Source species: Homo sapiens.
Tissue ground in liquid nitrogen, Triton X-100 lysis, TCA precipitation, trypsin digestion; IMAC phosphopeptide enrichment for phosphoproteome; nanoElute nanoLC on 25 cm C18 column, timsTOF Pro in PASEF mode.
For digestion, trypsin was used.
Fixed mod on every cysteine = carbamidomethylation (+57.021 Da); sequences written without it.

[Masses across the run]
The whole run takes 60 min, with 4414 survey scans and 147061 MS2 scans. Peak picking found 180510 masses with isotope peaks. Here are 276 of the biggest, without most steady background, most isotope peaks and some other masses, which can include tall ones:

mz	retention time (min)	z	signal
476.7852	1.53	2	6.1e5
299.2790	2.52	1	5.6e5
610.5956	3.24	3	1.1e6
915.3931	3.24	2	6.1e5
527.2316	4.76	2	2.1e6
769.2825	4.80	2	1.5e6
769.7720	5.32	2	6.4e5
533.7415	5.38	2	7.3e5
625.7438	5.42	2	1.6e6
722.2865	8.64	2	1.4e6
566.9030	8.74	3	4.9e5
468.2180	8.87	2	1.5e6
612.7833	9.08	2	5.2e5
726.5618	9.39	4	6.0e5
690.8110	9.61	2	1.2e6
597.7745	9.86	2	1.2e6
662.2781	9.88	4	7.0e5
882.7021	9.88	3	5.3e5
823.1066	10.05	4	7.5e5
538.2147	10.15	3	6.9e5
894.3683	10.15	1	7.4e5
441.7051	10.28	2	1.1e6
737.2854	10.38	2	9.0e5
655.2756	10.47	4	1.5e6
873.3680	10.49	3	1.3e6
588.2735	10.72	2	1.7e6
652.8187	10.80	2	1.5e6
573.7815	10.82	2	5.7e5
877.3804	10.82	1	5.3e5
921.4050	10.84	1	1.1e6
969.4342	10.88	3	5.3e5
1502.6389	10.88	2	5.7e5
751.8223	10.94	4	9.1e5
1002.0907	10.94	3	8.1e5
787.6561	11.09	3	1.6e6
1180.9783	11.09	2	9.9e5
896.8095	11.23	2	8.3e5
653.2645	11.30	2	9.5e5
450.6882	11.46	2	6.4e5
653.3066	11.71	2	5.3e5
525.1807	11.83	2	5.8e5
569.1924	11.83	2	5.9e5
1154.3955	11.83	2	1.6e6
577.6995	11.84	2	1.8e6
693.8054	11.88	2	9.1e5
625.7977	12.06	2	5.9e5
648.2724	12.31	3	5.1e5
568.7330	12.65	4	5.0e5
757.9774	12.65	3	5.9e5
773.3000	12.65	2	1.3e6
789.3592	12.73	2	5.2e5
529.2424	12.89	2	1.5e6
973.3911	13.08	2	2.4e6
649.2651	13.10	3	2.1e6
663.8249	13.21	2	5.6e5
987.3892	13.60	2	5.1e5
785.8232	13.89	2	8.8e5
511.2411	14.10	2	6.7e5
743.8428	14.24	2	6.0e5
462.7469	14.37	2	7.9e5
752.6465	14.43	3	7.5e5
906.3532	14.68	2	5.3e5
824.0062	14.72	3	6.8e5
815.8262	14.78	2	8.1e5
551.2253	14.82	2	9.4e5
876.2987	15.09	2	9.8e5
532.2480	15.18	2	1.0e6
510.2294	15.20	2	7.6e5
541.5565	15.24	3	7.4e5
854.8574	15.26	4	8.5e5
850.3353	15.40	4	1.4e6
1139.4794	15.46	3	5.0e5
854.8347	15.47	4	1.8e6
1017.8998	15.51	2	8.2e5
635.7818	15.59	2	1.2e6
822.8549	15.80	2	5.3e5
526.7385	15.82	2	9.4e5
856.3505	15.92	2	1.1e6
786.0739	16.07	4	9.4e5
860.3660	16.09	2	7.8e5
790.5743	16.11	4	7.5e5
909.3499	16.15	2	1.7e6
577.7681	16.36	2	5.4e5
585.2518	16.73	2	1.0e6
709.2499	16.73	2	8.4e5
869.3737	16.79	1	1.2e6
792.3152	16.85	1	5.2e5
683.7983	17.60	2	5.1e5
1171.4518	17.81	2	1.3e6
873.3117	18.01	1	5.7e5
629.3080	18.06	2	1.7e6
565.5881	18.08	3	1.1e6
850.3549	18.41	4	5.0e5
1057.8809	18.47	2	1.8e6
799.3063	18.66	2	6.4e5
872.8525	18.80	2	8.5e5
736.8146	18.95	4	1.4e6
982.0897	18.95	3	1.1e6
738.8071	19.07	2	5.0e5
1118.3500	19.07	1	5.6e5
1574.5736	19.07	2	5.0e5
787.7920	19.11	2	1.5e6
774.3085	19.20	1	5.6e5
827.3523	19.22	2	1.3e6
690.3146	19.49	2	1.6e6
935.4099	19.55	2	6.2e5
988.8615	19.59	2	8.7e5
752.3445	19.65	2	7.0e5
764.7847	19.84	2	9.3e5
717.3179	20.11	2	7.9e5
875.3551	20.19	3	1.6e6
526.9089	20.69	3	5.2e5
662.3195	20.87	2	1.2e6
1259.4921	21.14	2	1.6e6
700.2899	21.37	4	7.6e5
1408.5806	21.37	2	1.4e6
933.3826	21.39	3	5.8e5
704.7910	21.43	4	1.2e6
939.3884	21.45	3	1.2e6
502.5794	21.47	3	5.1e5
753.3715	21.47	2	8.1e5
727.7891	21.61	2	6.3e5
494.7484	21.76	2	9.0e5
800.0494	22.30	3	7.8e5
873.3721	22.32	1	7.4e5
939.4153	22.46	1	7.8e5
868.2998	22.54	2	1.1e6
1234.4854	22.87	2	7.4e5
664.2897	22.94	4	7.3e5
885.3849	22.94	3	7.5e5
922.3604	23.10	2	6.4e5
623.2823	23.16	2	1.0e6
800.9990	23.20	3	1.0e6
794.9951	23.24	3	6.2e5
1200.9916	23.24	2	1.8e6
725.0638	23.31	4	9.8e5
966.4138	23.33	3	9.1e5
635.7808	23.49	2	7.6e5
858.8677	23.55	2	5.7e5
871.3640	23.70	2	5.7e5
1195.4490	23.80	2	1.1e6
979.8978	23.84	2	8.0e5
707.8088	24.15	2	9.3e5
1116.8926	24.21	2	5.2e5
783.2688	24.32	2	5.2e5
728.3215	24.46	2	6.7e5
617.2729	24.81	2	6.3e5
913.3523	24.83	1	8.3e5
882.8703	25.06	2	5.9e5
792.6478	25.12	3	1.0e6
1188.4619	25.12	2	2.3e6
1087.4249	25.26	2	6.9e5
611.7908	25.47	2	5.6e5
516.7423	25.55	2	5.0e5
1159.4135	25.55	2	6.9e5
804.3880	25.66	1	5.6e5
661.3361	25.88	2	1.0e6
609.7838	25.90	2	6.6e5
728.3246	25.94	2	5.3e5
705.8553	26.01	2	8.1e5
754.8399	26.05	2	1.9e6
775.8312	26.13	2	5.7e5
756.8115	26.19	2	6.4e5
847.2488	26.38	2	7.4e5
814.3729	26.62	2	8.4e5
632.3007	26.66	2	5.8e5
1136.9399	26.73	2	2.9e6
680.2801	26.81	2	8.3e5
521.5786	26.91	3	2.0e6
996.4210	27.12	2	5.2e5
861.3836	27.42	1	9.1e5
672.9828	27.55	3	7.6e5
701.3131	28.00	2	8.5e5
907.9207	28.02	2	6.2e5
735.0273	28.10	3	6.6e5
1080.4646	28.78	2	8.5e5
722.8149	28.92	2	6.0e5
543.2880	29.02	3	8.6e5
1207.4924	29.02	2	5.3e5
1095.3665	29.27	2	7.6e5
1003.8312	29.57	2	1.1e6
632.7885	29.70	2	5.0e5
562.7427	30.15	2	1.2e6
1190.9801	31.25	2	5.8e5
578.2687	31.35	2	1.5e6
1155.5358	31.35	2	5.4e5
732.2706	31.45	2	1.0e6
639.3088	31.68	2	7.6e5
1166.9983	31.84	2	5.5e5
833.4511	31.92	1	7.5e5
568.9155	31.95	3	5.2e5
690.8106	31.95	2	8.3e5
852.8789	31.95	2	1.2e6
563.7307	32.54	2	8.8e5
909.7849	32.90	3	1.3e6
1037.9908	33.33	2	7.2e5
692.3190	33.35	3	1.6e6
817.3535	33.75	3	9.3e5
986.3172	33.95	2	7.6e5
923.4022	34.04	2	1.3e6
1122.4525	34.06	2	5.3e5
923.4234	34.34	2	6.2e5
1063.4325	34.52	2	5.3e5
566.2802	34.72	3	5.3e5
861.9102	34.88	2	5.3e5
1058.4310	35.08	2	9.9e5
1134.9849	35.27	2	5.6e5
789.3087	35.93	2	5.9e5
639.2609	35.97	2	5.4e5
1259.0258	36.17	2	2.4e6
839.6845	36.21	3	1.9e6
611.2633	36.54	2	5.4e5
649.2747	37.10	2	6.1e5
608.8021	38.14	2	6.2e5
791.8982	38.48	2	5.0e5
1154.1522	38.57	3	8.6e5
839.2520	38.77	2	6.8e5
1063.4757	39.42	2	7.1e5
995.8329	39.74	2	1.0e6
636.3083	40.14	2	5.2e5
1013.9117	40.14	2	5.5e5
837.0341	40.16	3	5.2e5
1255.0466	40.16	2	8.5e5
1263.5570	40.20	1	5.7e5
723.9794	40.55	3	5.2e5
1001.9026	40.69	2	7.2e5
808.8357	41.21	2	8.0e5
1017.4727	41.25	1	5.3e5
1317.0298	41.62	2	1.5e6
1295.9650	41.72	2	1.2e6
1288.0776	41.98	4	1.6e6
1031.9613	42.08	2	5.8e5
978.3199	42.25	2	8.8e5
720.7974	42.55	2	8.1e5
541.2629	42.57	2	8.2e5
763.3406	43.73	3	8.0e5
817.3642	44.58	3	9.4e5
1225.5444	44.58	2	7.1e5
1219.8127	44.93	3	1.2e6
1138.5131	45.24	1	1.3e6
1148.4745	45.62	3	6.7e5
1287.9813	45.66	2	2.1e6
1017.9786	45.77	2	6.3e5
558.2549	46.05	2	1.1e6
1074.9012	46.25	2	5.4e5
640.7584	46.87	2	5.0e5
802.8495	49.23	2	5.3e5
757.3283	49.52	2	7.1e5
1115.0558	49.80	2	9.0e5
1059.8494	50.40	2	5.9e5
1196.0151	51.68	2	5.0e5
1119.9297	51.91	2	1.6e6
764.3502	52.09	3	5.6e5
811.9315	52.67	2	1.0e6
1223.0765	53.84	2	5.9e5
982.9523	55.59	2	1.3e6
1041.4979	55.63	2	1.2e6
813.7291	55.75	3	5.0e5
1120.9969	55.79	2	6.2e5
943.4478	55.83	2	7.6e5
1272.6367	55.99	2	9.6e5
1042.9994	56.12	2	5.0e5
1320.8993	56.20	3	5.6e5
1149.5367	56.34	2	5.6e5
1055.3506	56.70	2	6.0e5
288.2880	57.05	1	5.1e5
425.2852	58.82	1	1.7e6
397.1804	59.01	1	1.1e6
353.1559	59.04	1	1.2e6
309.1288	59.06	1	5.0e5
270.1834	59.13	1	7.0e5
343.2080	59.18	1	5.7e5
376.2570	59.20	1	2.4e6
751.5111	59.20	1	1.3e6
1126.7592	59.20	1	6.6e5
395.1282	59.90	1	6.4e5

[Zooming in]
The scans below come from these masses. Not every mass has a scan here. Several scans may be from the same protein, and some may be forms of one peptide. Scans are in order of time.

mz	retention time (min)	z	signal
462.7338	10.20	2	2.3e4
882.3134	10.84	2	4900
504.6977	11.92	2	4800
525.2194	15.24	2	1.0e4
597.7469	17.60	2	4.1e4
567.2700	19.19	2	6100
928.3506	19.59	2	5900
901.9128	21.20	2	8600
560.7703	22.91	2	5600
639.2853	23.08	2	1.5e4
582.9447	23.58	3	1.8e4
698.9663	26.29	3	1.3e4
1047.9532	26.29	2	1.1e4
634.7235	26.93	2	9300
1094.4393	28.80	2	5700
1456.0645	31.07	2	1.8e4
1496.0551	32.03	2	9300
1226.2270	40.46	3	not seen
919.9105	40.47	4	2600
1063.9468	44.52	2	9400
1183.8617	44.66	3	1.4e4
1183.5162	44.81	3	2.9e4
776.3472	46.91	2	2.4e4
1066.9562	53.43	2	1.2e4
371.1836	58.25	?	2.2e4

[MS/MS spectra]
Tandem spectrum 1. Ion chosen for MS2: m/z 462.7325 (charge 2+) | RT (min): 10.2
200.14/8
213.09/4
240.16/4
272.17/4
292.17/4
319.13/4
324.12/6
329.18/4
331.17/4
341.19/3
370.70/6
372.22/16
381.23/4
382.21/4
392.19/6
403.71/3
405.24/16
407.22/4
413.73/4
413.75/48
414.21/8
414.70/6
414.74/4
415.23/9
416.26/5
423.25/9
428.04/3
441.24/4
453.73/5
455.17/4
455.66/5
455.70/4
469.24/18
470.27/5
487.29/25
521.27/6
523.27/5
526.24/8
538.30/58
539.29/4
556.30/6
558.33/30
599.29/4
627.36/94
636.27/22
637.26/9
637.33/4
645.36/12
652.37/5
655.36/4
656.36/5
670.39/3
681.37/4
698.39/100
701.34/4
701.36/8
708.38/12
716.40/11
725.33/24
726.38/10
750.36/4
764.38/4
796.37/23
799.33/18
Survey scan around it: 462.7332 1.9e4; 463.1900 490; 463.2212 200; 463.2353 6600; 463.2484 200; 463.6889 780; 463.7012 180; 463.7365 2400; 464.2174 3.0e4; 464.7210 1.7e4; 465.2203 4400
Best hit: KAS[Phospho]AAQLR (prob. 0.99)
Protein: NEDD8-conjugating enzyme Ubc12 (UBE2M, P61081)
Peak identities:
y3+	416.26
y4+	487.29
y5+	558.33
y6+	725.33
y7+	796.37
b2+	200.14
b6+	637.26
b6++	319.13
b7+	750.36
y4-NH3+	470.27
y6-H3PO4+	627.36
y7-H3PO4+	698.39
b6-H3PO4+	539.29
b7-H3PO4+	652.37
prec-H3PO4++	413.75
prec-H2O++	453.73

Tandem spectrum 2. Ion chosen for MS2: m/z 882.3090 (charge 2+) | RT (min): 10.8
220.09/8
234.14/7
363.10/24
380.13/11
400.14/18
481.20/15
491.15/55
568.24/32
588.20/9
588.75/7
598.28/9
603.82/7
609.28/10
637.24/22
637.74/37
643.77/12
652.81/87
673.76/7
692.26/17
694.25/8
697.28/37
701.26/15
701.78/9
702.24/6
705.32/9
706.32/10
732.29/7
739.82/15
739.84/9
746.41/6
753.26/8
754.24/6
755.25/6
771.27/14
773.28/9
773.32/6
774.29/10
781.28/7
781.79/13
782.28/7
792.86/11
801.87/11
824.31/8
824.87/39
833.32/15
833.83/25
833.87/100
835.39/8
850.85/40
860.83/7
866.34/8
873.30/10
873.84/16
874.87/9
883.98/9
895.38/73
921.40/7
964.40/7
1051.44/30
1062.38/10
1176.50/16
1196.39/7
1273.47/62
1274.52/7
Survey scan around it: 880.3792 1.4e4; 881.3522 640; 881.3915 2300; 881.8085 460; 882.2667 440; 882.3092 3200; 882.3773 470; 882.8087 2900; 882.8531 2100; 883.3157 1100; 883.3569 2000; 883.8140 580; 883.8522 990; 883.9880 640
Best hit: SDCQPNS[Phospho]PTESCSSK (prob. 0.99)
Protein: B-cell lymphoma 6 protein (BCL6, P41182)
Peak identities:
y4+	481.20
y5+	568.24
y6+	697.28
y8+	895.38
y9+	1062.38
y11+	1273.47
y11++	637.24
y12++	701.26
y13++	781.28
b3+	363.10
b4+	491.15
b5+	588.20
b6+	702.24
b10+	1196.39
y9-H3PO4+	964.40
y12-H2O++	692.26
y13-H3PO4++	732.29
b7-H3PO4+	771.27
prec-H3PO4++	833.32
prec-H2O++	873.30
y13++ isotope	781.79
prec-H3PO4++ isotope	833.83

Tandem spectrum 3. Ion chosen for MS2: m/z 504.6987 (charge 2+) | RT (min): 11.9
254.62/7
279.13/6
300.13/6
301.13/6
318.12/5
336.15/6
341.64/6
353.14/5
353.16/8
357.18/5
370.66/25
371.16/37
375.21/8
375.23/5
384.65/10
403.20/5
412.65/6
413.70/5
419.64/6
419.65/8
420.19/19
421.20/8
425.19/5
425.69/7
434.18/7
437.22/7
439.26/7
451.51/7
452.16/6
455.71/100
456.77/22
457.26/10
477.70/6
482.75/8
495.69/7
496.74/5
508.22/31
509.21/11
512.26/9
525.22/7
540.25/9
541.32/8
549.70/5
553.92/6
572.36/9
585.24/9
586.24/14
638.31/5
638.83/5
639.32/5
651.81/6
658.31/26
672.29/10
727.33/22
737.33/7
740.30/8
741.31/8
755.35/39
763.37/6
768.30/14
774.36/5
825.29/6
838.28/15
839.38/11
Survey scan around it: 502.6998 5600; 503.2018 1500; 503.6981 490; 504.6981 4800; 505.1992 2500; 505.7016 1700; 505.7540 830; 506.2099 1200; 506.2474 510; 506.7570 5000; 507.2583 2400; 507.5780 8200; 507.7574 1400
Best hit: AVS[Phospho]YHASGH (prob. 0.99)
Protein: Claudin-18 (CLDN18, P56856)
Peak identities:
y3+	300.13
y4+	371.16
y5+	508.22
y5++	254.62
y6++	336.15
y7+	838.28
y7++	419.65
y4-H2O+	353.16
y7-H3PO4++	370.66
y8-H3PO4+	839.38
y8-H3PO4++	420.19
b4-H3PO4+	403.20
b5-H3PO4+	540.25
b8-H3PO4+	755.35
prec-H3PO4++	455.71
prec-H2O++	495.69
int. YH	301.13

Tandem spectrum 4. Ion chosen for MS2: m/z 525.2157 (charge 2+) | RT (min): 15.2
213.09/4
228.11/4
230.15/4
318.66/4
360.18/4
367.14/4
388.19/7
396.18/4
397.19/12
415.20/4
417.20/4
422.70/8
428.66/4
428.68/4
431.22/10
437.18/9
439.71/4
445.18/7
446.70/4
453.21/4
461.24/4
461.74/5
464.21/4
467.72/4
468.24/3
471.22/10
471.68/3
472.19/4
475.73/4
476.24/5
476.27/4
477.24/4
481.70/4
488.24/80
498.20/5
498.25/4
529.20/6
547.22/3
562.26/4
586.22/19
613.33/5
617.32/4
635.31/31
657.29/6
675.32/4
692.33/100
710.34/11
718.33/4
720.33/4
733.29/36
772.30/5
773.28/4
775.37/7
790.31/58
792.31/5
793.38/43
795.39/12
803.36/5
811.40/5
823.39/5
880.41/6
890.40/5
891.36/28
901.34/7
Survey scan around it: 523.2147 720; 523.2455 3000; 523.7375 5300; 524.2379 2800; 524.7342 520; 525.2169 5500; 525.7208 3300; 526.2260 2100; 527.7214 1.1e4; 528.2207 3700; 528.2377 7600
Best hit: ASTGFGSNT[Phospho]K (prob. 0.55); alternatively ASTGFGS[Phospho]NTK (prob. 0.40)
The peaks do not settle the modification site.
Protein: Claudin-18 (CLDN18, P56856)
Peak identities for the leading candidate:
y4+	529.20
y5+	586.22
y6+	733.29
y6++	367.14
y7+	790.31
y8+	891.36
b5+	464.21
y2-H3PO4+	230.15
y4-H3PO4+	431.22
y5-H3PO4+	488.24
y6-H3PO4+	635.31
y7-H3PO4+	692.33
y7-H2O+	772.30
y7-NH3+	773.28
y8-H3PO4+	793.38
y8-H3PO4++	397.19
y8-H2O++	437.18
y9-H3PO4+	880.41

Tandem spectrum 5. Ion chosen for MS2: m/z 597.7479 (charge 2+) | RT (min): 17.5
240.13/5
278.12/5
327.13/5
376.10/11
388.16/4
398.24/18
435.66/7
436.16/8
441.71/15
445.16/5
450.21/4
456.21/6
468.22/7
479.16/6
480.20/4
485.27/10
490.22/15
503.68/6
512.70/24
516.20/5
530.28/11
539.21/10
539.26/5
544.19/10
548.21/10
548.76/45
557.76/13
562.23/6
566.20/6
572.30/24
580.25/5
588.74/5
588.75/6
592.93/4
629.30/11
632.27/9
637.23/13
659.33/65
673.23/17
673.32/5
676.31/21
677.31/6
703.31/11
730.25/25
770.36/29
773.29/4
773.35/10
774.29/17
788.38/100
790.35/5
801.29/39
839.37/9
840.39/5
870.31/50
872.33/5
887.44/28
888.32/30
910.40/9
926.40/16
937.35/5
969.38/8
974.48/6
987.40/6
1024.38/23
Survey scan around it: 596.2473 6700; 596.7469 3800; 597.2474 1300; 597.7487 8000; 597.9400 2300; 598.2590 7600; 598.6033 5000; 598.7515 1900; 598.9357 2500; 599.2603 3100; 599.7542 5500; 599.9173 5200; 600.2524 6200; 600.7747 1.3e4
Best hit: AVSYHASGHS[Phospho]V (prob. 0.98)
Protein: Claudin-18 (CLDN18, P56856)
Peak identities:
y4+	479.16
y5+	566.20
y6+	637.23
y7+	774.29
y8+	937.35
y9+	1024.38
y9++	512.70
y10++	562.23
b6+	629.30
b8+	773.35
b9+	910.40
b10++	539.21
y5-H3PO4+	468.22
y6-H3PO4+	539.26
y7-H3PO4+	676.31
y8-H3PO4+	839.37
y9-H3PO4+	926.40
y9-H2O++	503.68
b3-H2O+	240.13
b10-H3PO4++	490.22
prec-H3PO4++	548.76
prec-H2O++	588.75
int. SYH	388.16

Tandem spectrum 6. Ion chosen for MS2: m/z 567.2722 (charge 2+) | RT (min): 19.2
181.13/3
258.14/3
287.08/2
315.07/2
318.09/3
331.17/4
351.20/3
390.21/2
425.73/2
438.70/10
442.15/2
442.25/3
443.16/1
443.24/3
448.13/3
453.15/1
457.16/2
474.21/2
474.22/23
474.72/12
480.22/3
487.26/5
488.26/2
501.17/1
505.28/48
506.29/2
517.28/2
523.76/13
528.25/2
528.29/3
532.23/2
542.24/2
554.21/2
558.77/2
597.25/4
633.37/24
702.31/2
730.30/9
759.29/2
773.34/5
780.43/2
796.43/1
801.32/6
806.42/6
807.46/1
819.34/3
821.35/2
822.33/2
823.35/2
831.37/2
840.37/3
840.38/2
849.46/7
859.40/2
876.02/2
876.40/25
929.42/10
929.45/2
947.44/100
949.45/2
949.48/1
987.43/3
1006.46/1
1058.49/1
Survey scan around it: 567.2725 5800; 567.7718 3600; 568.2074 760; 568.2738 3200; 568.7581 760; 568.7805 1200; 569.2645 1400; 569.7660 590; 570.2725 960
Best hit: SVAY[Phospho]KPGGFK (prob. 0.99)
Protein: Claudin-18 (CLDN18, P56856)
Peak identities:
y3+	351.20
y5+	505.28
y6+	633.37
y7+	876.40
y7++	438.70
y8+	947.44
y8++	474.22
y9++	523.76
b3+	258.14
b4+	501.17
b8+	840.37
b9+	987.43
y5-NH3+	488.26
b8-NH3+	823.35
prec-NH3++	558.77
int. VAY[Phospho]K	542.24

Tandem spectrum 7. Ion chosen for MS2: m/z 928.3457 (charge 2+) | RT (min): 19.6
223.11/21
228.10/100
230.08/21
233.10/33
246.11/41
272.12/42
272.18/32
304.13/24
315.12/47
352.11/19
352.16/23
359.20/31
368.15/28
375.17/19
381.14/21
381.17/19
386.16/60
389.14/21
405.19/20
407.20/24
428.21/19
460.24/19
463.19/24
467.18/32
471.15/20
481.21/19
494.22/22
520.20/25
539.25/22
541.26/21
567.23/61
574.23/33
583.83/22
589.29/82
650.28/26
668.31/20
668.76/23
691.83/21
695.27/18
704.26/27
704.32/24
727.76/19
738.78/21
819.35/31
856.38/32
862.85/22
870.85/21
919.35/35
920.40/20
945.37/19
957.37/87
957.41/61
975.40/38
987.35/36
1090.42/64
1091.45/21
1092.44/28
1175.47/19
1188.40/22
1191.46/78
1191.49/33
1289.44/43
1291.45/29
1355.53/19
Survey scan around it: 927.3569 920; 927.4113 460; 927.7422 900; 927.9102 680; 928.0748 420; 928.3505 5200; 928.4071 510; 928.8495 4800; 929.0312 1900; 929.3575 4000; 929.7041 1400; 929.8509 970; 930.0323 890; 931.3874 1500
Best hit: SSAASYTDSS[Phospho]DDETSPR (prob. 0.60); alternatively SSAASYTDS[Phospho]SDDETSPR (prob. 0.40)
The peaks do not settle the modification site.
Protein: Adenosylhomocysteinase 3 (AHCYL2, Q96HN2)
Peak identities for the leading candidate:
y3+	359.20
y4+	460.24
y5+	589.29
y6+	704.32
y7+	819.35
y10+	1188.40
y11+	1289.44
b3+	246.11
b6+	567.23
y9-H3PO4+	975.40
y10-H3PO4+	1090.42
y11-H3PO4+	1191.49
b3-H2O+	228.10
b5-H2O+	386.16
b7-H2O+	650.28
prec-H2O++	919.35
int. SYTD	467.18

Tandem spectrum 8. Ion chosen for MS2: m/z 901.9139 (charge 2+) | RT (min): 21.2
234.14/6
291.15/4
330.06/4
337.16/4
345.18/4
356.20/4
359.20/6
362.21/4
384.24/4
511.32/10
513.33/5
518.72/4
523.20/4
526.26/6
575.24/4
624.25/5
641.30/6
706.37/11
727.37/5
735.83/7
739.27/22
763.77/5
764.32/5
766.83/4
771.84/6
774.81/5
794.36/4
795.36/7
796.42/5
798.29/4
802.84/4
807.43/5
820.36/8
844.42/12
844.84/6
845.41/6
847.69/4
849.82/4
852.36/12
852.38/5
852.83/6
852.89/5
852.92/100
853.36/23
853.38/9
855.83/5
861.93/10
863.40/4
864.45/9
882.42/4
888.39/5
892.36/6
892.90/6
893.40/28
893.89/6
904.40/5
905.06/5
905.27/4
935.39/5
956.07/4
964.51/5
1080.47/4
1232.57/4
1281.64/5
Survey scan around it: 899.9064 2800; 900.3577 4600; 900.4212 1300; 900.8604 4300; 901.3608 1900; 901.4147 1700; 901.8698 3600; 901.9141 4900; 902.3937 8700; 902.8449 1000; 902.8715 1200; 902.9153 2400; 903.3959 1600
Best hit: RAQS[Phospho]TDSLGTSGSLQSK (prob. 0.85); alternatively RAQST[Phospho]DSLGTSGSLQSK (prob. 0.10)
The peaks do not settle the modification site.
Protein: Rab GTPase-binding effector protein 1 (RABEP1, Q15276)
Peak identities for the leading candidate:
y2+	234.14
y3+	362.21
y7+	706.37
y8+	807.43
y9+	864.45
b4+	523.20
b5+	624.25
b6+	739.27
y3-NH3+	345.18
b6-H3PO4+	641.30
b16-NH3++	820.36
prec-H3PO4++	852.92
prec-H2O++	892.90
prec-NH3++	893.40

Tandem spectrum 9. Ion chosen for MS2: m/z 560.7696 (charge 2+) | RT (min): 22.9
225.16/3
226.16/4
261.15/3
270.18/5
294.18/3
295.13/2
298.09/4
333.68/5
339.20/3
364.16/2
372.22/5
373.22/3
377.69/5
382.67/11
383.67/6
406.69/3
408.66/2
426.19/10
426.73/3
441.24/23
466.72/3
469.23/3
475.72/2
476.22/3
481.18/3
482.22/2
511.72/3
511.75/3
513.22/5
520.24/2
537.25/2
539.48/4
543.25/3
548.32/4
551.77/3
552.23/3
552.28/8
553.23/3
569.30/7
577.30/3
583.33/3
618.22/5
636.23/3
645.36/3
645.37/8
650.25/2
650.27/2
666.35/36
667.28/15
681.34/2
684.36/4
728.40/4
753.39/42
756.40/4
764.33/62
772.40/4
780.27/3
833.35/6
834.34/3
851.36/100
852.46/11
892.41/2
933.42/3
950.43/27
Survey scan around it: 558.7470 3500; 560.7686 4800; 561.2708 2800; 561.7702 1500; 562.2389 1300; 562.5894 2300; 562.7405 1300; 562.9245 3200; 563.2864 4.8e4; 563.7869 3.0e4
Best hit: GLVSPQS[Phospho]PQK (prob. 0.99)
Protein: B-cell lymphoma 6 protein (BCL6, P41182)
Peak identities:
y3+	372.22
y5+	667.28
y6+	764.33
y6++	382.67
y7+	851.36
y7++	426.19
y8+	950.43
y8++	475.72
b3+	270.18
y4-H3PO4+	441.24
y5-H3PO4+	569.30
y5-NH3+	650.25
y6-H3PO4+	666.35
y6-H3PO4++	333.68
y7-H3PO4+	753.39
y7-H2O+	833.35
y7-NH3+	834.34
y8-H3PO4+	852.46
y8-H3PO4++	426.73
b4-H2O+	339.20

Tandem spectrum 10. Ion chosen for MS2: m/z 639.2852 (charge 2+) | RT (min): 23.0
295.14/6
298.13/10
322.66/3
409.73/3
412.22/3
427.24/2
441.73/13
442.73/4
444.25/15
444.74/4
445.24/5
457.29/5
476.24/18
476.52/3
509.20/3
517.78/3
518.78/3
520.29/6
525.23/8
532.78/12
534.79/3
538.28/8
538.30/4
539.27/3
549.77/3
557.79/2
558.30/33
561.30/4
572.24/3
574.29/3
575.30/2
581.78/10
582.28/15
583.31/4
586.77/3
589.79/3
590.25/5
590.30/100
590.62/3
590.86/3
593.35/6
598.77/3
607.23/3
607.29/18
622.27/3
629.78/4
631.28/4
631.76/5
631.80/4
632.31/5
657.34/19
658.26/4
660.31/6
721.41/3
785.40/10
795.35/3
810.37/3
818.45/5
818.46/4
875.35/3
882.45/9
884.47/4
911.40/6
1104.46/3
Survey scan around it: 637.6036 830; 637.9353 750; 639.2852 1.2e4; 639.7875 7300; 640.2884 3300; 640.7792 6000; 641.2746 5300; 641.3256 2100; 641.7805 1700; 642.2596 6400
Best hit: DLS[Phospho]PQHM[Oxidation]VVR (prob. 0.99)
Protein: Histidine--tRNA ligase, mitochondrial (HARS2, P49590)
Peak identities:
y4+	520.29
y5+	657.34
y6+	785.40
y7+	882.45
y7++	441.73
y8++	525.23
y5-CH4SO+	593.35
y6-CH4SO+	721.41
y7-CH4SO+	818.46
y7-CH4SO++	409.73
y8-H3PO4++	476.24
y9-H3PO4++	532.78
b3-H3PO4+	298.13
b6-H3PO4+	660.31
prec-H3PO4++	590.30
prec-CH4SO++	607.29

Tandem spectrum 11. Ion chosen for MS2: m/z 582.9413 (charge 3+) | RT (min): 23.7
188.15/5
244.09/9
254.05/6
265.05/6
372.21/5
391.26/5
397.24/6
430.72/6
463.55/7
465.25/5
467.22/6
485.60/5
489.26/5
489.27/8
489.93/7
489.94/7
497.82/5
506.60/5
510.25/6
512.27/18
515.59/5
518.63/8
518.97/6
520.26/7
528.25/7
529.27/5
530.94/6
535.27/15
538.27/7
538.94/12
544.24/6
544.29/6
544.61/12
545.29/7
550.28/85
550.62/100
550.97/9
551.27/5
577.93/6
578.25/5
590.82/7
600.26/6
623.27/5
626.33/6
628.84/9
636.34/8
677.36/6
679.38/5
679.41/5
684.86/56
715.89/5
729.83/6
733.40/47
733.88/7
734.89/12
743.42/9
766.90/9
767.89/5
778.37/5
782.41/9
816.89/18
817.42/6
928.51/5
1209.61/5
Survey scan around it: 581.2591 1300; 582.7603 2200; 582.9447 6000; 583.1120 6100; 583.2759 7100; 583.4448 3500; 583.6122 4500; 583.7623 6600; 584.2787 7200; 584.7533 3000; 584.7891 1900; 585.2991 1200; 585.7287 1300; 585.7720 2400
Best hit: NS[Phospho]PPTLEGQHSKPFK (prob. 0.99)
Protein: Serine/threonine-protein kinase 25 (STK25, O00506)
Peak identities:
y6+	743.42
y6++	372.21
y8+	928.51
y9++	529.27
y11++	636.34
y12++	684.86
y13++	733.40
y14++	816.89
y9-H2O++	520.26
b8-H3PO4+	778.37
a2+	254.05
prec-H3PO4+++	550.28
prec-H3PO4+++ isotope	550.62

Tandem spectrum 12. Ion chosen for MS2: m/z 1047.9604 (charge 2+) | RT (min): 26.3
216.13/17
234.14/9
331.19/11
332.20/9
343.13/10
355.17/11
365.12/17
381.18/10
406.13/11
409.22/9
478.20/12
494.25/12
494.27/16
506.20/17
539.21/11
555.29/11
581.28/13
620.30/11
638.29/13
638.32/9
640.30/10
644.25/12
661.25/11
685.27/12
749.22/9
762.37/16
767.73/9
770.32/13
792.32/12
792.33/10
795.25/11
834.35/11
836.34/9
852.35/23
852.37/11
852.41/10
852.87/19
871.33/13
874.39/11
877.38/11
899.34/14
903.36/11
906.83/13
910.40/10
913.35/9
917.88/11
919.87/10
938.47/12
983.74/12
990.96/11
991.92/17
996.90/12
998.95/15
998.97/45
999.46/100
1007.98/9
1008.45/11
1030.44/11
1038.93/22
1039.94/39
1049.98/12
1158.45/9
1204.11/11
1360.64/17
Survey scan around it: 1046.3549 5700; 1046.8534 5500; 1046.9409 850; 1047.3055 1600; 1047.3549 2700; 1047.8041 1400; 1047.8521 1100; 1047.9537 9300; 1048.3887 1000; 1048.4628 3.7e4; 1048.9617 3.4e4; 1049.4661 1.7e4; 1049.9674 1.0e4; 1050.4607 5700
Best hit: IYDGGART[Phospho]EDEVQSYPSK (prob. 0.85); alternatively IY[Phospho]DGGARTEDEVQSYPSK (prob. 0.05)
The peaks do not settle the modification site.
Protein: Claudin-18 (CLDN18, P56856)
Peak identities for the leading candidate:
y2+	234.14
y4+	494.27
y5+	581.28
y15++	852.37
b10+	1158.45
b11++	644.25
y2-H2O+	216.13
b12-NH3++	685.27
b14-H2O++	792.32
prec-H3PO4++	998.97
prec-H2O++	1038.93
y15++ isotope	852.87
prec-H3PO4++ isotope	999.46

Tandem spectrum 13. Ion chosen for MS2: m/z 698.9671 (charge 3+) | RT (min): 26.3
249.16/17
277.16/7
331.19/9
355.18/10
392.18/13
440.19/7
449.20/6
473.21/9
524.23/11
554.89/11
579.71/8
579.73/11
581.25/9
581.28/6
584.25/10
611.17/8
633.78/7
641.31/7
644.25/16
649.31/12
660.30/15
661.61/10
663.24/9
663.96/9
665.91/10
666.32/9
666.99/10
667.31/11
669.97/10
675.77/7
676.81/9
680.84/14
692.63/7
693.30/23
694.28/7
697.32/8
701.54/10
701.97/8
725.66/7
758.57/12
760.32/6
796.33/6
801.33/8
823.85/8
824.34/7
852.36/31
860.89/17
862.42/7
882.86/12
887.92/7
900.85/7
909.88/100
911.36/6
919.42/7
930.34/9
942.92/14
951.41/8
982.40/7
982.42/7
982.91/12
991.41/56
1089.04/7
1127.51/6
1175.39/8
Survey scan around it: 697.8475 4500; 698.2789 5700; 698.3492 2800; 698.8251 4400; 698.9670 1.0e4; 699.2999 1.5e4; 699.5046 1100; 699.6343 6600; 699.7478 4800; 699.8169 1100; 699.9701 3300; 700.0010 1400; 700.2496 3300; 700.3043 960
The same neutral mass as scan 12, at another charge and at about the same time. Shared peaks include that scan's b11++, y5+ and y15++.
Best hit: IYDGGART[Phospho]EDEVQSYPSK (prob. 0.90); alternatively IYDGGARTEDEVQS[Phospho]YPSK (prob. 0.05)
The peaks do not settle the modification site.
Protein: Claudin-18 (CLDN18, P56856)
Peak identities for the leading candidate:
y5+	581.28
y6++	355.18
y14++	823.85
y15++	852.36
y16++	909.88
y17++	991.41
b2+	277.16
b3+	392.18
b4+	449.20
b10++	579.73
b11++	644.25
b14++	801.33
b15++	882.86
y16-H3PO4++	860.89
y17-H2O++	982.40
y17-NH3++	982.91
a2+	249.16
prec-NH3+++	693.30

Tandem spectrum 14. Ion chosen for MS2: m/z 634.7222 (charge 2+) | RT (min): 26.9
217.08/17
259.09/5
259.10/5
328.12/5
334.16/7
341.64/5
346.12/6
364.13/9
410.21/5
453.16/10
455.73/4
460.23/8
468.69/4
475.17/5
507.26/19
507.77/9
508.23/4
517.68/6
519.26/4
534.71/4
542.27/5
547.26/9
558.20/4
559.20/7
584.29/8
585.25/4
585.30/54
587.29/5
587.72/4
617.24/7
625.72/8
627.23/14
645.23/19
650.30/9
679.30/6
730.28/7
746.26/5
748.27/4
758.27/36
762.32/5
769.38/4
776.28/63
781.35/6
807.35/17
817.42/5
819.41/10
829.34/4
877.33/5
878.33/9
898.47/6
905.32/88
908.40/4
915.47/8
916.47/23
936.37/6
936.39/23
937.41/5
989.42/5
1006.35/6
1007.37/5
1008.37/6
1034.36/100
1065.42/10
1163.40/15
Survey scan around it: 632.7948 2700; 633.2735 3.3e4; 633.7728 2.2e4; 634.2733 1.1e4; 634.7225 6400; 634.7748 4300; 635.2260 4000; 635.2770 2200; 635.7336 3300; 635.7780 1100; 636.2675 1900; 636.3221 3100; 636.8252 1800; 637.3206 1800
Best hit: RSS[Phospho]FSMEEES (prob. 0.50); alternatively RS[Phospho]SFSMEEES (prob. 0.50)
The peaks do not settle the modification site.
Protein: Transcription factor E3 (TFE3, P19532)
Peak identities for the leading candidate:
y3+	364.13
b4+	558.20
b5+	645.23
b6+	776.28
b7+	905.32
b7++	453.16
b8+	1034.36
b8++	517.68
b9+	1163.40
y2-H2O+	217.08
y3-H2O+	346.12
y4-H2O+	475.17
b4-H3PO4+	460.23
b5-H3PO4+	547.26
b5-H2O+	627.23
b6-H2O+	758.27
b7-H3PO4+	807.35
b8-H3PO4+	936.39
b8-H3PO4++	468.69
b9-H3PO4+	1065.42
a5+	617.24
prec-H2O++	625.72
int. EE	259.09

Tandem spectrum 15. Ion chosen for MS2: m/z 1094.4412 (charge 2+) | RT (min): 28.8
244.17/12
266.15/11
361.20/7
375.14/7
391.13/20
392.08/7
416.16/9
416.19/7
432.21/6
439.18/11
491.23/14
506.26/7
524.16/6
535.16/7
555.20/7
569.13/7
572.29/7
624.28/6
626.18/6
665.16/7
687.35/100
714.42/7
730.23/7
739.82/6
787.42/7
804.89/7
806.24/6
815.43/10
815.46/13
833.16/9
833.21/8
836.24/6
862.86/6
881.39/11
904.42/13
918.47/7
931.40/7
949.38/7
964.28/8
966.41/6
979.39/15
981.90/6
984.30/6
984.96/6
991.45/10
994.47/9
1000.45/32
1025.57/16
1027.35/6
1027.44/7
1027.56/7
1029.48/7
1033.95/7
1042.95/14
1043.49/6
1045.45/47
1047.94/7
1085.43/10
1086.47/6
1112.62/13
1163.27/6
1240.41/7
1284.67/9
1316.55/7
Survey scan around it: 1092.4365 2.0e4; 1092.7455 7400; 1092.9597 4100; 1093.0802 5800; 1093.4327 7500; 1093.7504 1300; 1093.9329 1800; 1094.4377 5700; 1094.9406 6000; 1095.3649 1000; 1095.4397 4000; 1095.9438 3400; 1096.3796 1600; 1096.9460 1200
Best hit: TECCS[Phospho]DAGDSPLKPVSCPK (prob. 0.95)
Protein: Coiled-coil domain-containing protein 138 (CCDC138, Q96M89)
Peak identities:
y2+	244.17
y4+	491.23
y6+	687.35
y7+	815.43
y9+	1025.57
y10+	1112.62
y12+	1284.67
y17++	979.39
b3+	391.13
y5-H2O+	572.29
b7-H3PO4+	806.24
prec-H3PO4++	1045.45
prec-H2O++	1085.43

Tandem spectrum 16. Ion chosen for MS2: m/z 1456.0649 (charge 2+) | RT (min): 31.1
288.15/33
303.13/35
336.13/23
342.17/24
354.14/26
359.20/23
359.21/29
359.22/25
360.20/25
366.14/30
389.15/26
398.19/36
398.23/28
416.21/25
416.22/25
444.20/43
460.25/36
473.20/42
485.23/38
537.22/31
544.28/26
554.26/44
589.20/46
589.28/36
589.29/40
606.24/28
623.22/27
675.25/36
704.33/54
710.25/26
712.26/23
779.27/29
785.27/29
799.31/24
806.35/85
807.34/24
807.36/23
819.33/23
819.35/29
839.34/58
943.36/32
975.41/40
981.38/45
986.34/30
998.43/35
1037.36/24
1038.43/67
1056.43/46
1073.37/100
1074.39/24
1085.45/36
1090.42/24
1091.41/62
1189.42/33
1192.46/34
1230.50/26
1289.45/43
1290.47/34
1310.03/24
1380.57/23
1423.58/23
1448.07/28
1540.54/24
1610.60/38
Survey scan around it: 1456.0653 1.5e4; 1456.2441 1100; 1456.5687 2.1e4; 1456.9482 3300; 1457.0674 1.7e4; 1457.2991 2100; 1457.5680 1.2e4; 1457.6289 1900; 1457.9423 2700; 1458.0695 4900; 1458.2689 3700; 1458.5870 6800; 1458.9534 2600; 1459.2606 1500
Best hit: SISQSSTDSYSSAASYTDSS[Phospho]DDETSPR (prob. 0.80); alternatively SISQSSTDSYSSAASYTDS[Phospho]SDDETSPR (prob. 0.20)
The peaks do not settle the modification site.
Protein: Adenosylhomocysteinase 3 (AHCYL2, Q96HN2)
Peak identities for the leading candidate:
y3+	359.21
y4+	460.25
y5+	589.29
y6+	704.33
y7+	819.35
y8+	986.34
y9+	1073.37
y11+	1289.45
y14+	1610.60
b3+	288.15
b4+	416.22
b8+	806.35
b10+	1056.43
b12+	1230.50
y3-NH3+	342.17
y9-H3PO4+	975.41
y10-H3PO4+	1090.42
b5-H2O+	485.23
b10-H2O+	1038.43
int. SQS	303.13

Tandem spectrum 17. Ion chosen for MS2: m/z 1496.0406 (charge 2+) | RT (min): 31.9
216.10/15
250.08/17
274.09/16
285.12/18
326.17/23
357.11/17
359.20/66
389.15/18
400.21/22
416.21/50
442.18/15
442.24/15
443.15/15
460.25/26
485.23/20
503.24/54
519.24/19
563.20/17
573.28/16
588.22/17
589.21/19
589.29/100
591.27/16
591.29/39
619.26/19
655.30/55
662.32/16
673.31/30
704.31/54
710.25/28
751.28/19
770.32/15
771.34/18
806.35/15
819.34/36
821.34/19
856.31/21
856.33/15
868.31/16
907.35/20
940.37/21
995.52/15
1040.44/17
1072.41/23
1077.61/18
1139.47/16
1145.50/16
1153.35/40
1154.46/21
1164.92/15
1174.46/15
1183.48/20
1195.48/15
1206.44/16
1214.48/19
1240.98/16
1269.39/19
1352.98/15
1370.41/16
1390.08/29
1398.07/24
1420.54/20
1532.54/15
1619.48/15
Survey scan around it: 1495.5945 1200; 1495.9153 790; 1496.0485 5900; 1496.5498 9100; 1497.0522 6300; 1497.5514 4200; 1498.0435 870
Best hit: SISQSSTDSYSSAAS[Phospho]YTDS[Phospho]SDDETSPR (prob. 0.10); alternatively SISQSSTDSYSSAASYT[Phospho]DSS[Phospho]DDETSPR (prob. 0.10); alternatively SISQSSTDSYSSAASYT[Phospho]DS[Phospho]SDDETSPR (prob. 0.10); alternatively SISQSSTDSYSSAAS[Phospho]YTDSS[Phospho]DDETSPR (prob. 0.10); alternatively another sequence or form (prob. 0.60)
The peaks do not settle the modification site.
Protein: Adenosylhomocysteinase 3 (AHCYL2, Q96HN2), if the peptide is right
Peak identities for the leading candidate:
y3+	359.20
y4+	460.25
y5+	589.29
y6+	704.31
y7+	819.34
y13+	1619.48
b4+	416.21
b5+	503.24
b8+	806.35
y4-H2O+	442.24
b5-H2O+	485.23
b7-H2O+	673.31

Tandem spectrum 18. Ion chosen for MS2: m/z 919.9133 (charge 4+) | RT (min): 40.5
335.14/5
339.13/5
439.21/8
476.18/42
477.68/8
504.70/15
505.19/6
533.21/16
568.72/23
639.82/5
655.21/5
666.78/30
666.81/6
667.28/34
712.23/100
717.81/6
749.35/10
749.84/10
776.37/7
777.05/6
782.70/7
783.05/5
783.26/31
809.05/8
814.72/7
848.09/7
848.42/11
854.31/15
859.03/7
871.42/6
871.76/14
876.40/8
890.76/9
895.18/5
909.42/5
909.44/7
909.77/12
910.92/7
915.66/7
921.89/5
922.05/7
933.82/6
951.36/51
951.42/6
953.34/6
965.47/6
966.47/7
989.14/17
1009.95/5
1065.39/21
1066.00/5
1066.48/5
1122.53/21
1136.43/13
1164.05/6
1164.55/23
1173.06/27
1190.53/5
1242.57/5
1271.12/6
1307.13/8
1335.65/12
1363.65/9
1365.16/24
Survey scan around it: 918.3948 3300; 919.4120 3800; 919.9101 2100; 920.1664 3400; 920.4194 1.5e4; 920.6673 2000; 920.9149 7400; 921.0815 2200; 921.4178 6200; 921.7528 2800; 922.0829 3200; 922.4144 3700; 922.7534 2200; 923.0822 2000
Best hit: KLQLGTSQEGQGQTAS[Phospho]HGELLTPVAGGPAAGCCCR (prob. 0.35); alternatively KLQLGTS[Phospho]QEGQGQTASHGELLTPVAGGPAAGCCCR (prob. 0.20); alternatively KLQLGTSQEGQGQT[Phospho]ASHGELLTPVAGGPAAGCCCR (prob. 0.20); alternatively KLQLGT[Phospho]SQEGQGQTASHGELLTPVAGGPAAGCCCR (prob. 0.10); alternatively another sequence or form (prob. 0.15)
The peaks do not settle the modification site.
Protein: Calcium/calmodulin-dependent protein kinase type 1 (CAMK1, Q14012)
Peak identities for the leading candidate:
y2+	335.14
y4+	655.21
y5+	712.23
y6+	783.26
y7+	854.31
y8+	951.36
y8++	476.18
y9++	504.70
y10+	1065.39
y10++	533.21
y11+	1136.43
y11++	568.72
y13++	666.78
b20++	1066.00
b21++	1122.53
b22++	1173.06
b23+++	814.72
b24++	1271.12
b25+++	871.42
b27++	1363.65
b27+++	909.44
b29+++	965.47
b30+++	989.14
b22-H2O++	1164.05
b22-NH3++	1164.55
prec-NH3++++	915.66
y13++ isotope	667.28
b25+++ isotope	871.76
b27+++ isotope	909.77

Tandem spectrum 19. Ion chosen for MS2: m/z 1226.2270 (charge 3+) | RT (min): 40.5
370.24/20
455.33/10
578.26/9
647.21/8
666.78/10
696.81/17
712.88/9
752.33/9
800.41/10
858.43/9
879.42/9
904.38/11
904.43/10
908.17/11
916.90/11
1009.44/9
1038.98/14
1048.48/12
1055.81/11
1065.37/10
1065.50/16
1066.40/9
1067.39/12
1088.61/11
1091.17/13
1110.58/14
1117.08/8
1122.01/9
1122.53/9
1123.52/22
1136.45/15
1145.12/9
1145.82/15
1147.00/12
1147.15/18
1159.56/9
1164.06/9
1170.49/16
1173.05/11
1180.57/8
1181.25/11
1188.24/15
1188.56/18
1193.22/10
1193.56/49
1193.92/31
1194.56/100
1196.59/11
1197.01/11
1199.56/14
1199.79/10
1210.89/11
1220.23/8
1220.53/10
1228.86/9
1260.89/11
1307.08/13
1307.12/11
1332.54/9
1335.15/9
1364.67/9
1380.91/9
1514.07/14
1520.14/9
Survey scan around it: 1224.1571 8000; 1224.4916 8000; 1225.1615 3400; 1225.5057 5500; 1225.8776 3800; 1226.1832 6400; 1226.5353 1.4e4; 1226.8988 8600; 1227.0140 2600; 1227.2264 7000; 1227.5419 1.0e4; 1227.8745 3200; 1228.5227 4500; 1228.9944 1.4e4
Best hit: KLQLGTS[Phospho]QEGQGQTASHGELLTPVAGGPAAGCCCR (prob. 0.20); alternatively KLQLGTSQEGQGQTAS[Phospho]HGELLTPVAGGPAAGCCCR (prob. 0.15); alternatively KLQLGT[Phospho]SQEGQGQTASHGELLTPVAGGPAAGCCCR (prob. 0.10); alternatively KLQLGTSQEGQGQT[Phospho]ASHGELLTPVAGGPAAGCCCR (prob. 0.05); alternatively another sequence or form (prob. 0.50)
The peaks do not settle the modification site.
Protein: Calcium/calmodulin-dependent protein kinase type 1 (CAMK1, Q14012), if the peptide is right
Peak identities for the leading candidate:
y11+	1136.45
y13+	1332.54
y13++	666.78
b3+	370.24
b9+	1065.50
b10+	1122.53
b19++	1009.44
b22++	1173.05
b26++	1335.15
b9-NH3+	1048.48
b22-H2O++	1164.06
prec-H3PO4+++	1193.56
prec-H2O+++	1220.23
prec-NH3+++	1220.53

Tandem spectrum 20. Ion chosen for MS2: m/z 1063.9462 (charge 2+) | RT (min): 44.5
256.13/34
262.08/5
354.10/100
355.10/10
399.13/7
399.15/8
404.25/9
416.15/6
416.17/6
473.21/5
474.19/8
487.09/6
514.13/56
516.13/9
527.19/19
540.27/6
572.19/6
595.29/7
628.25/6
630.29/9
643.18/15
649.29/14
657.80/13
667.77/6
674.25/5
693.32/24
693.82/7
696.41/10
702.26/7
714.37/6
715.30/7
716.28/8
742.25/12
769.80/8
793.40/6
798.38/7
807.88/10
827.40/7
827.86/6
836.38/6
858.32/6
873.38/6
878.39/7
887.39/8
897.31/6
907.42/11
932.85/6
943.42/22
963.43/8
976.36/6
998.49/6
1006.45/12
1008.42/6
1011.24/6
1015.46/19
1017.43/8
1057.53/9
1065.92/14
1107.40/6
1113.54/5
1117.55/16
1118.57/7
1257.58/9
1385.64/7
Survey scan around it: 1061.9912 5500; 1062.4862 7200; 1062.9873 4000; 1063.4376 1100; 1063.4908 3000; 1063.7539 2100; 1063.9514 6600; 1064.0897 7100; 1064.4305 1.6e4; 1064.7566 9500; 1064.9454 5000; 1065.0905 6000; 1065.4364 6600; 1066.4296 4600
Best hit: HPHDIIDDINSGAVECPAS[Phospho] (prob. 0.90)
Protein: Large ribosomal subunit protein uL11 (RPL12, P30050)
Peak identities:
y3+	354.10
y4+	514.13
y5+	643.18
y6+	742.25
b8+	943.42
b11+	1257.58
b12++	657.80
b13+	1385.64
b13++	693.32
b16++	887.39
y3-H3PO4+	256.13
y7-H3PO4+	715.30
b12-NH3++	649.29
b15-H2O++	798.38
b16-H2O++	878.39

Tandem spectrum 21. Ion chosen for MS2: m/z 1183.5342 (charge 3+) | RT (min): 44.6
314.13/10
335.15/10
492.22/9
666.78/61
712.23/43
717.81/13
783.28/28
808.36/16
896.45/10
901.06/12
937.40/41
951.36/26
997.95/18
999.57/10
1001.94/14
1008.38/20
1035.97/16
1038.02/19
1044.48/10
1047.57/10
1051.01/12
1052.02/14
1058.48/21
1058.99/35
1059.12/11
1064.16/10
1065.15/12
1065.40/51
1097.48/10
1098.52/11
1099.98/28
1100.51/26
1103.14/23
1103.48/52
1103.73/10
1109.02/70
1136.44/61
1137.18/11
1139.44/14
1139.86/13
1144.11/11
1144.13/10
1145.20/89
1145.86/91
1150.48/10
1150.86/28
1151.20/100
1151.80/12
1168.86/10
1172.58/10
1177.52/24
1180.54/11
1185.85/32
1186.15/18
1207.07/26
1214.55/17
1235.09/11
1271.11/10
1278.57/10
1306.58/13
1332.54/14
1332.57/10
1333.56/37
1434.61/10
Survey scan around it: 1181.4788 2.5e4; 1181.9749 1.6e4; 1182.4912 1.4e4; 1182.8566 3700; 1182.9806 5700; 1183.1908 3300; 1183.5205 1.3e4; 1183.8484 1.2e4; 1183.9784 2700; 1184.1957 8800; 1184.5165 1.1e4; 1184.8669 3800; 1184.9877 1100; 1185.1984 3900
Best hit: LQLGTS[Phospho]QEGQGQTASHGELLTPVAGGPAAGCCCR (prob. 0.50); alternatively LQLGT[Phospho]SQEGQGQTASHGELLTPVAGGPAAGCCCR (prob. 0.35)
The peaks do not settle the modification site.
Protein: Calcium/calmodulin-dependent protein kinase type 1 (CAMK1, Q14012)
Peak identities for the leading candidate:
y2+	335.15
y5+	712.23
y6+	783.28
y8+	951.36
y9+	1008.38
y10+	1065.40
y11+	1136.44
y13+	1332.57
y13++	666.78
y26++	1306.58
y32+++	1103.14
b7+	808.36
b8+	937.40
b19++	1001.94
b20++	1058.48
b21++	1109.02
b23++	1207.07
b25++	1271.11
b9-H3PO4+	896.45
b21-NH3++	1100.51
prec-H3PO4+++	1150.86
prec-H2O+++	1177.52
y32+++ isotope	1103.48
prec-H3PO4+++ isotope	1151.20

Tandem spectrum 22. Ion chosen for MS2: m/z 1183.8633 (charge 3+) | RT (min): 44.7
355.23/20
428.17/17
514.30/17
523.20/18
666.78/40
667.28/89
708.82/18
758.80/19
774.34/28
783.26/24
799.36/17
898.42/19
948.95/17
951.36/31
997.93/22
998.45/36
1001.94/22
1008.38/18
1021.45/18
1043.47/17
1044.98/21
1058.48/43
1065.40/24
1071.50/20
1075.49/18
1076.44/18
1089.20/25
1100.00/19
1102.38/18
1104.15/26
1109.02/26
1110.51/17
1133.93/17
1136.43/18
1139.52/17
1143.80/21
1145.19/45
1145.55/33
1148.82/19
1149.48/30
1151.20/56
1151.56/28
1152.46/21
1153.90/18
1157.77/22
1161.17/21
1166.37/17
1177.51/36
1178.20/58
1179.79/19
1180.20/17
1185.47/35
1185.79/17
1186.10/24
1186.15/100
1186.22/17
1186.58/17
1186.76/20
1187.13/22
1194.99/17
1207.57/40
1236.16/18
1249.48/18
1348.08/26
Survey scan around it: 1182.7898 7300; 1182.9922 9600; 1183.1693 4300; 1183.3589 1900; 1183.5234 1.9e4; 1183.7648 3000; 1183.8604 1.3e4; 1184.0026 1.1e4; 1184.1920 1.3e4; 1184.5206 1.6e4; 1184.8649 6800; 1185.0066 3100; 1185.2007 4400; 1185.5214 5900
Best hit: LQLGTS[Phospho]QEGQGQTASHGELLTPVAGGPAAGCCCR picked at isotope +1 (prob. 0.40); alternatively LQLGTSQEGQGQTAS[Phospho]HGELLTPVAGGPAAGCCCR picked at isotope +1 (prob. 0.25); alternatively LQLGT[Phospho]SQEGQGQTASHGELLTPVAGGPAAGCCCR picked at isotope +1 (prob. 0.10); alternatively LQLGTSQEGQGQT[Phospho]ASHGELLTPVAGGPAAGCCCR picked at isotope +1 (prob. 0.10); alternatively another sequence or form (prob. 0.15)
The peaks do not settle the modification site.
Protein: Calcium/calmodulin-dependent protein kinase type 1 (CAMK1, Q14012)
Peak identities for the leading candidate:
y6+	783.26
y8+	951.36
y9+	1008.38
y10+	1065.40
y11+	1136.43
y13++	666.78
b3+	355.23
b19++	1001.94
b20++	1058.48
b21++	1109.02
b21-H2O++	1100.00
prec-H2O+++	1177.51
y13++ isotope	667.28

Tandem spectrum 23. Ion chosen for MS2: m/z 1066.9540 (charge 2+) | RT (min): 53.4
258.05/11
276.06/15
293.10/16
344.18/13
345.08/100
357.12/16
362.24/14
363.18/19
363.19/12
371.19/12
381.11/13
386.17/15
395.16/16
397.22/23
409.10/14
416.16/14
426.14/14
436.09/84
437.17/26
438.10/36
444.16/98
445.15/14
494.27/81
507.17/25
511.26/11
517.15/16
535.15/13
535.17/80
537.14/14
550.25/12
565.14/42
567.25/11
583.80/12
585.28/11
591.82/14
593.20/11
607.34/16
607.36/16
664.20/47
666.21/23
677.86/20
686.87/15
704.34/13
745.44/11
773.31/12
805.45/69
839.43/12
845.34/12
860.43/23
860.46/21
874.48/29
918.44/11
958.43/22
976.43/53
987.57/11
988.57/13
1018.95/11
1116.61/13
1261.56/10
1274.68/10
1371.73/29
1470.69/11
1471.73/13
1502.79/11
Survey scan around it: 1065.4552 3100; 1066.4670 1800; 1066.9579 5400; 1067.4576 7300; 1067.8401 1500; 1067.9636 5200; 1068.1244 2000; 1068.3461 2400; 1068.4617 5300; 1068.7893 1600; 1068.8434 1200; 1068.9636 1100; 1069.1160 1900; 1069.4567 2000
Best hit: DCCVEPGTELS[Phospho]PTLPHQL (prob. 0.99)
Protein: Calcium/calmodulin-dependent protein kinase type 1 (CAMK1, Q14012)
Peak identities:
y3+	397.22
y4+	494.27
y5+	607.36
y7+	805.45
b2+	276.06
b3+	436.09
b4+	535.17
b5+	664.20
y8-H3PO4+	874.48
y9-H3PO4+	987.57
y10-H3PO4+	1116.61
y12-H3PO4+	1274.68
y13-H3PO4+	1371.73
b2-H2O+	258.05
b4-H2O+	517.15
a4+	507.17
int. TEL	344.18
int. PHQ	363.18
y9-H3PO4+ isotope	988.57

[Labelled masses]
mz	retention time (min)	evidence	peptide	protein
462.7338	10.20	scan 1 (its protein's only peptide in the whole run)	KAS[Phospho]AAQLR	UBE2M (rests on one peptide)
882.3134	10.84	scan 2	SDCQPNS[Phospho]PTESCSSK	BCL6
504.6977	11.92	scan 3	AVS[Phospho]YHASGH	CLDN18
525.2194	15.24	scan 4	ASTGFGSNT[Phospho]K (site uncertain)	CLDN18
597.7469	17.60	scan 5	AVSYHASGHS[Phospho]V	CLDN18
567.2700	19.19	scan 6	SVAY[Phospho]KPGGFK	CLDN18
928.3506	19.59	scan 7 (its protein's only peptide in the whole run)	SSAASYTDSS[Phospho]DDETSPR (site uncertain)	AHCYL2 (rests on one peptide)
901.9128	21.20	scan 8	RAQS[Phospho]TDSLGTSGSLQSK (site uncertain)	RABEP1
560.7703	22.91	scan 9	GLVSPQS[Phospho]PQK	BCL6
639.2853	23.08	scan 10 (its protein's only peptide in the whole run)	DLS[Phospho]PQHM[Oxidation]VVR	HARS2 (rests on one peptide)
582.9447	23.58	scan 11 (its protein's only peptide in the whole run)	NS[Phospho]PPTLEGQHSKPFK	STK25 (rests on one peptide)
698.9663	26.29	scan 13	IYDGGART[Phospho]EDEVQSYPSK (site uncertain)	CLDN18
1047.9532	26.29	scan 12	IYDGGART[Phospho]EDEVQSYPSK (site uncertain)	CLDN18
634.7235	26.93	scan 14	RSS[Phospho]FSMEEES (site uncertain)	TFE3
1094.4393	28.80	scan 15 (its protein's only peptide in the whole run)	TECCS[Phospho]DAGDSPLKPVSCPK	CCDC138 (rests on one peptide)
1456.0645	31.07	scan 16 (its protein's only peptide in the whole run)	SISQSSTDSYSSAASYTDSS[Phospho]DDETSPR (site uncertain)	AHCYL2 (rests on one peptide)
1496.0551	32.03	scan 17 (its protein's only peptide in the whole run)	SISQSSTDSYSSAAS[Phospho]YTDS[Phospho]SDDETSPR (only a guess)	AHCYL2, if the peptide is right (rests on one peptide)
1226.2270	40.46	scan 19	KLQLGTS[Phospho]QEGQGQTASHGELLTPVAGGPAAGCCCR (only a guess)	CAMK1, if the peptide is right
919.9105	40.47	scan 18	KLQLGTSQEGQGQTAS[Phospho]HGELLTPVAGGPAAGCCCR (site uncertain)	CAMK1
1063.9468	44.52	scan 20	HPHDIIDDINSGAVECPAS[Phospho]	RPL12
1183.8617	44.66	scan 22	LQLGTS[Phospho]QEGQGQTASHGELLTPVAGGPAAGCCCR picked at isotope +1 (site uncertain)	CAMK1
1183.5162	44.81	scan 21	LQLGTS[Phospho]QEGQGQTASHGELLTPVAGGPAAGCCCR (site uncertain)	CAMK1
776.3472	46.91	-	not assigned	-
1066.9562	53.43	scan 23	DCCVEPGTELS[Phospho]PTLPHQL	CAMK1
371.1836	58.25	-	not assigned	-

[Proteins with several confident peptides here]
- Scans 2 and 9: 2 peptides of B-cell lymphoma 6 protein (BCL6, P41182). These scans cover residues 327-351 of its 706 residues.
- Scans 3, 4, 5, 6, 12 and 13: 5 peptides of Claudin-18 (CLDN18, P56856). These scans cover residues 208-236 and 240-257 of its 261 residues.
- Scans 7 and 16: 2 peptides of Adenosylhomocysteinase 3 (AHCYL2, Q96HN2). These scans cover residues 147-173 of its 611 residues. Scan 17 may belong here too.
- Scans 18, 21, 22 and 23: 3 peptides of Calcium/calmodulin-dependent protein kinase type 1 (CAMK1, Q14012). These scans cover residues 318-370 of its 370 residues. Scan 19 may belong here too.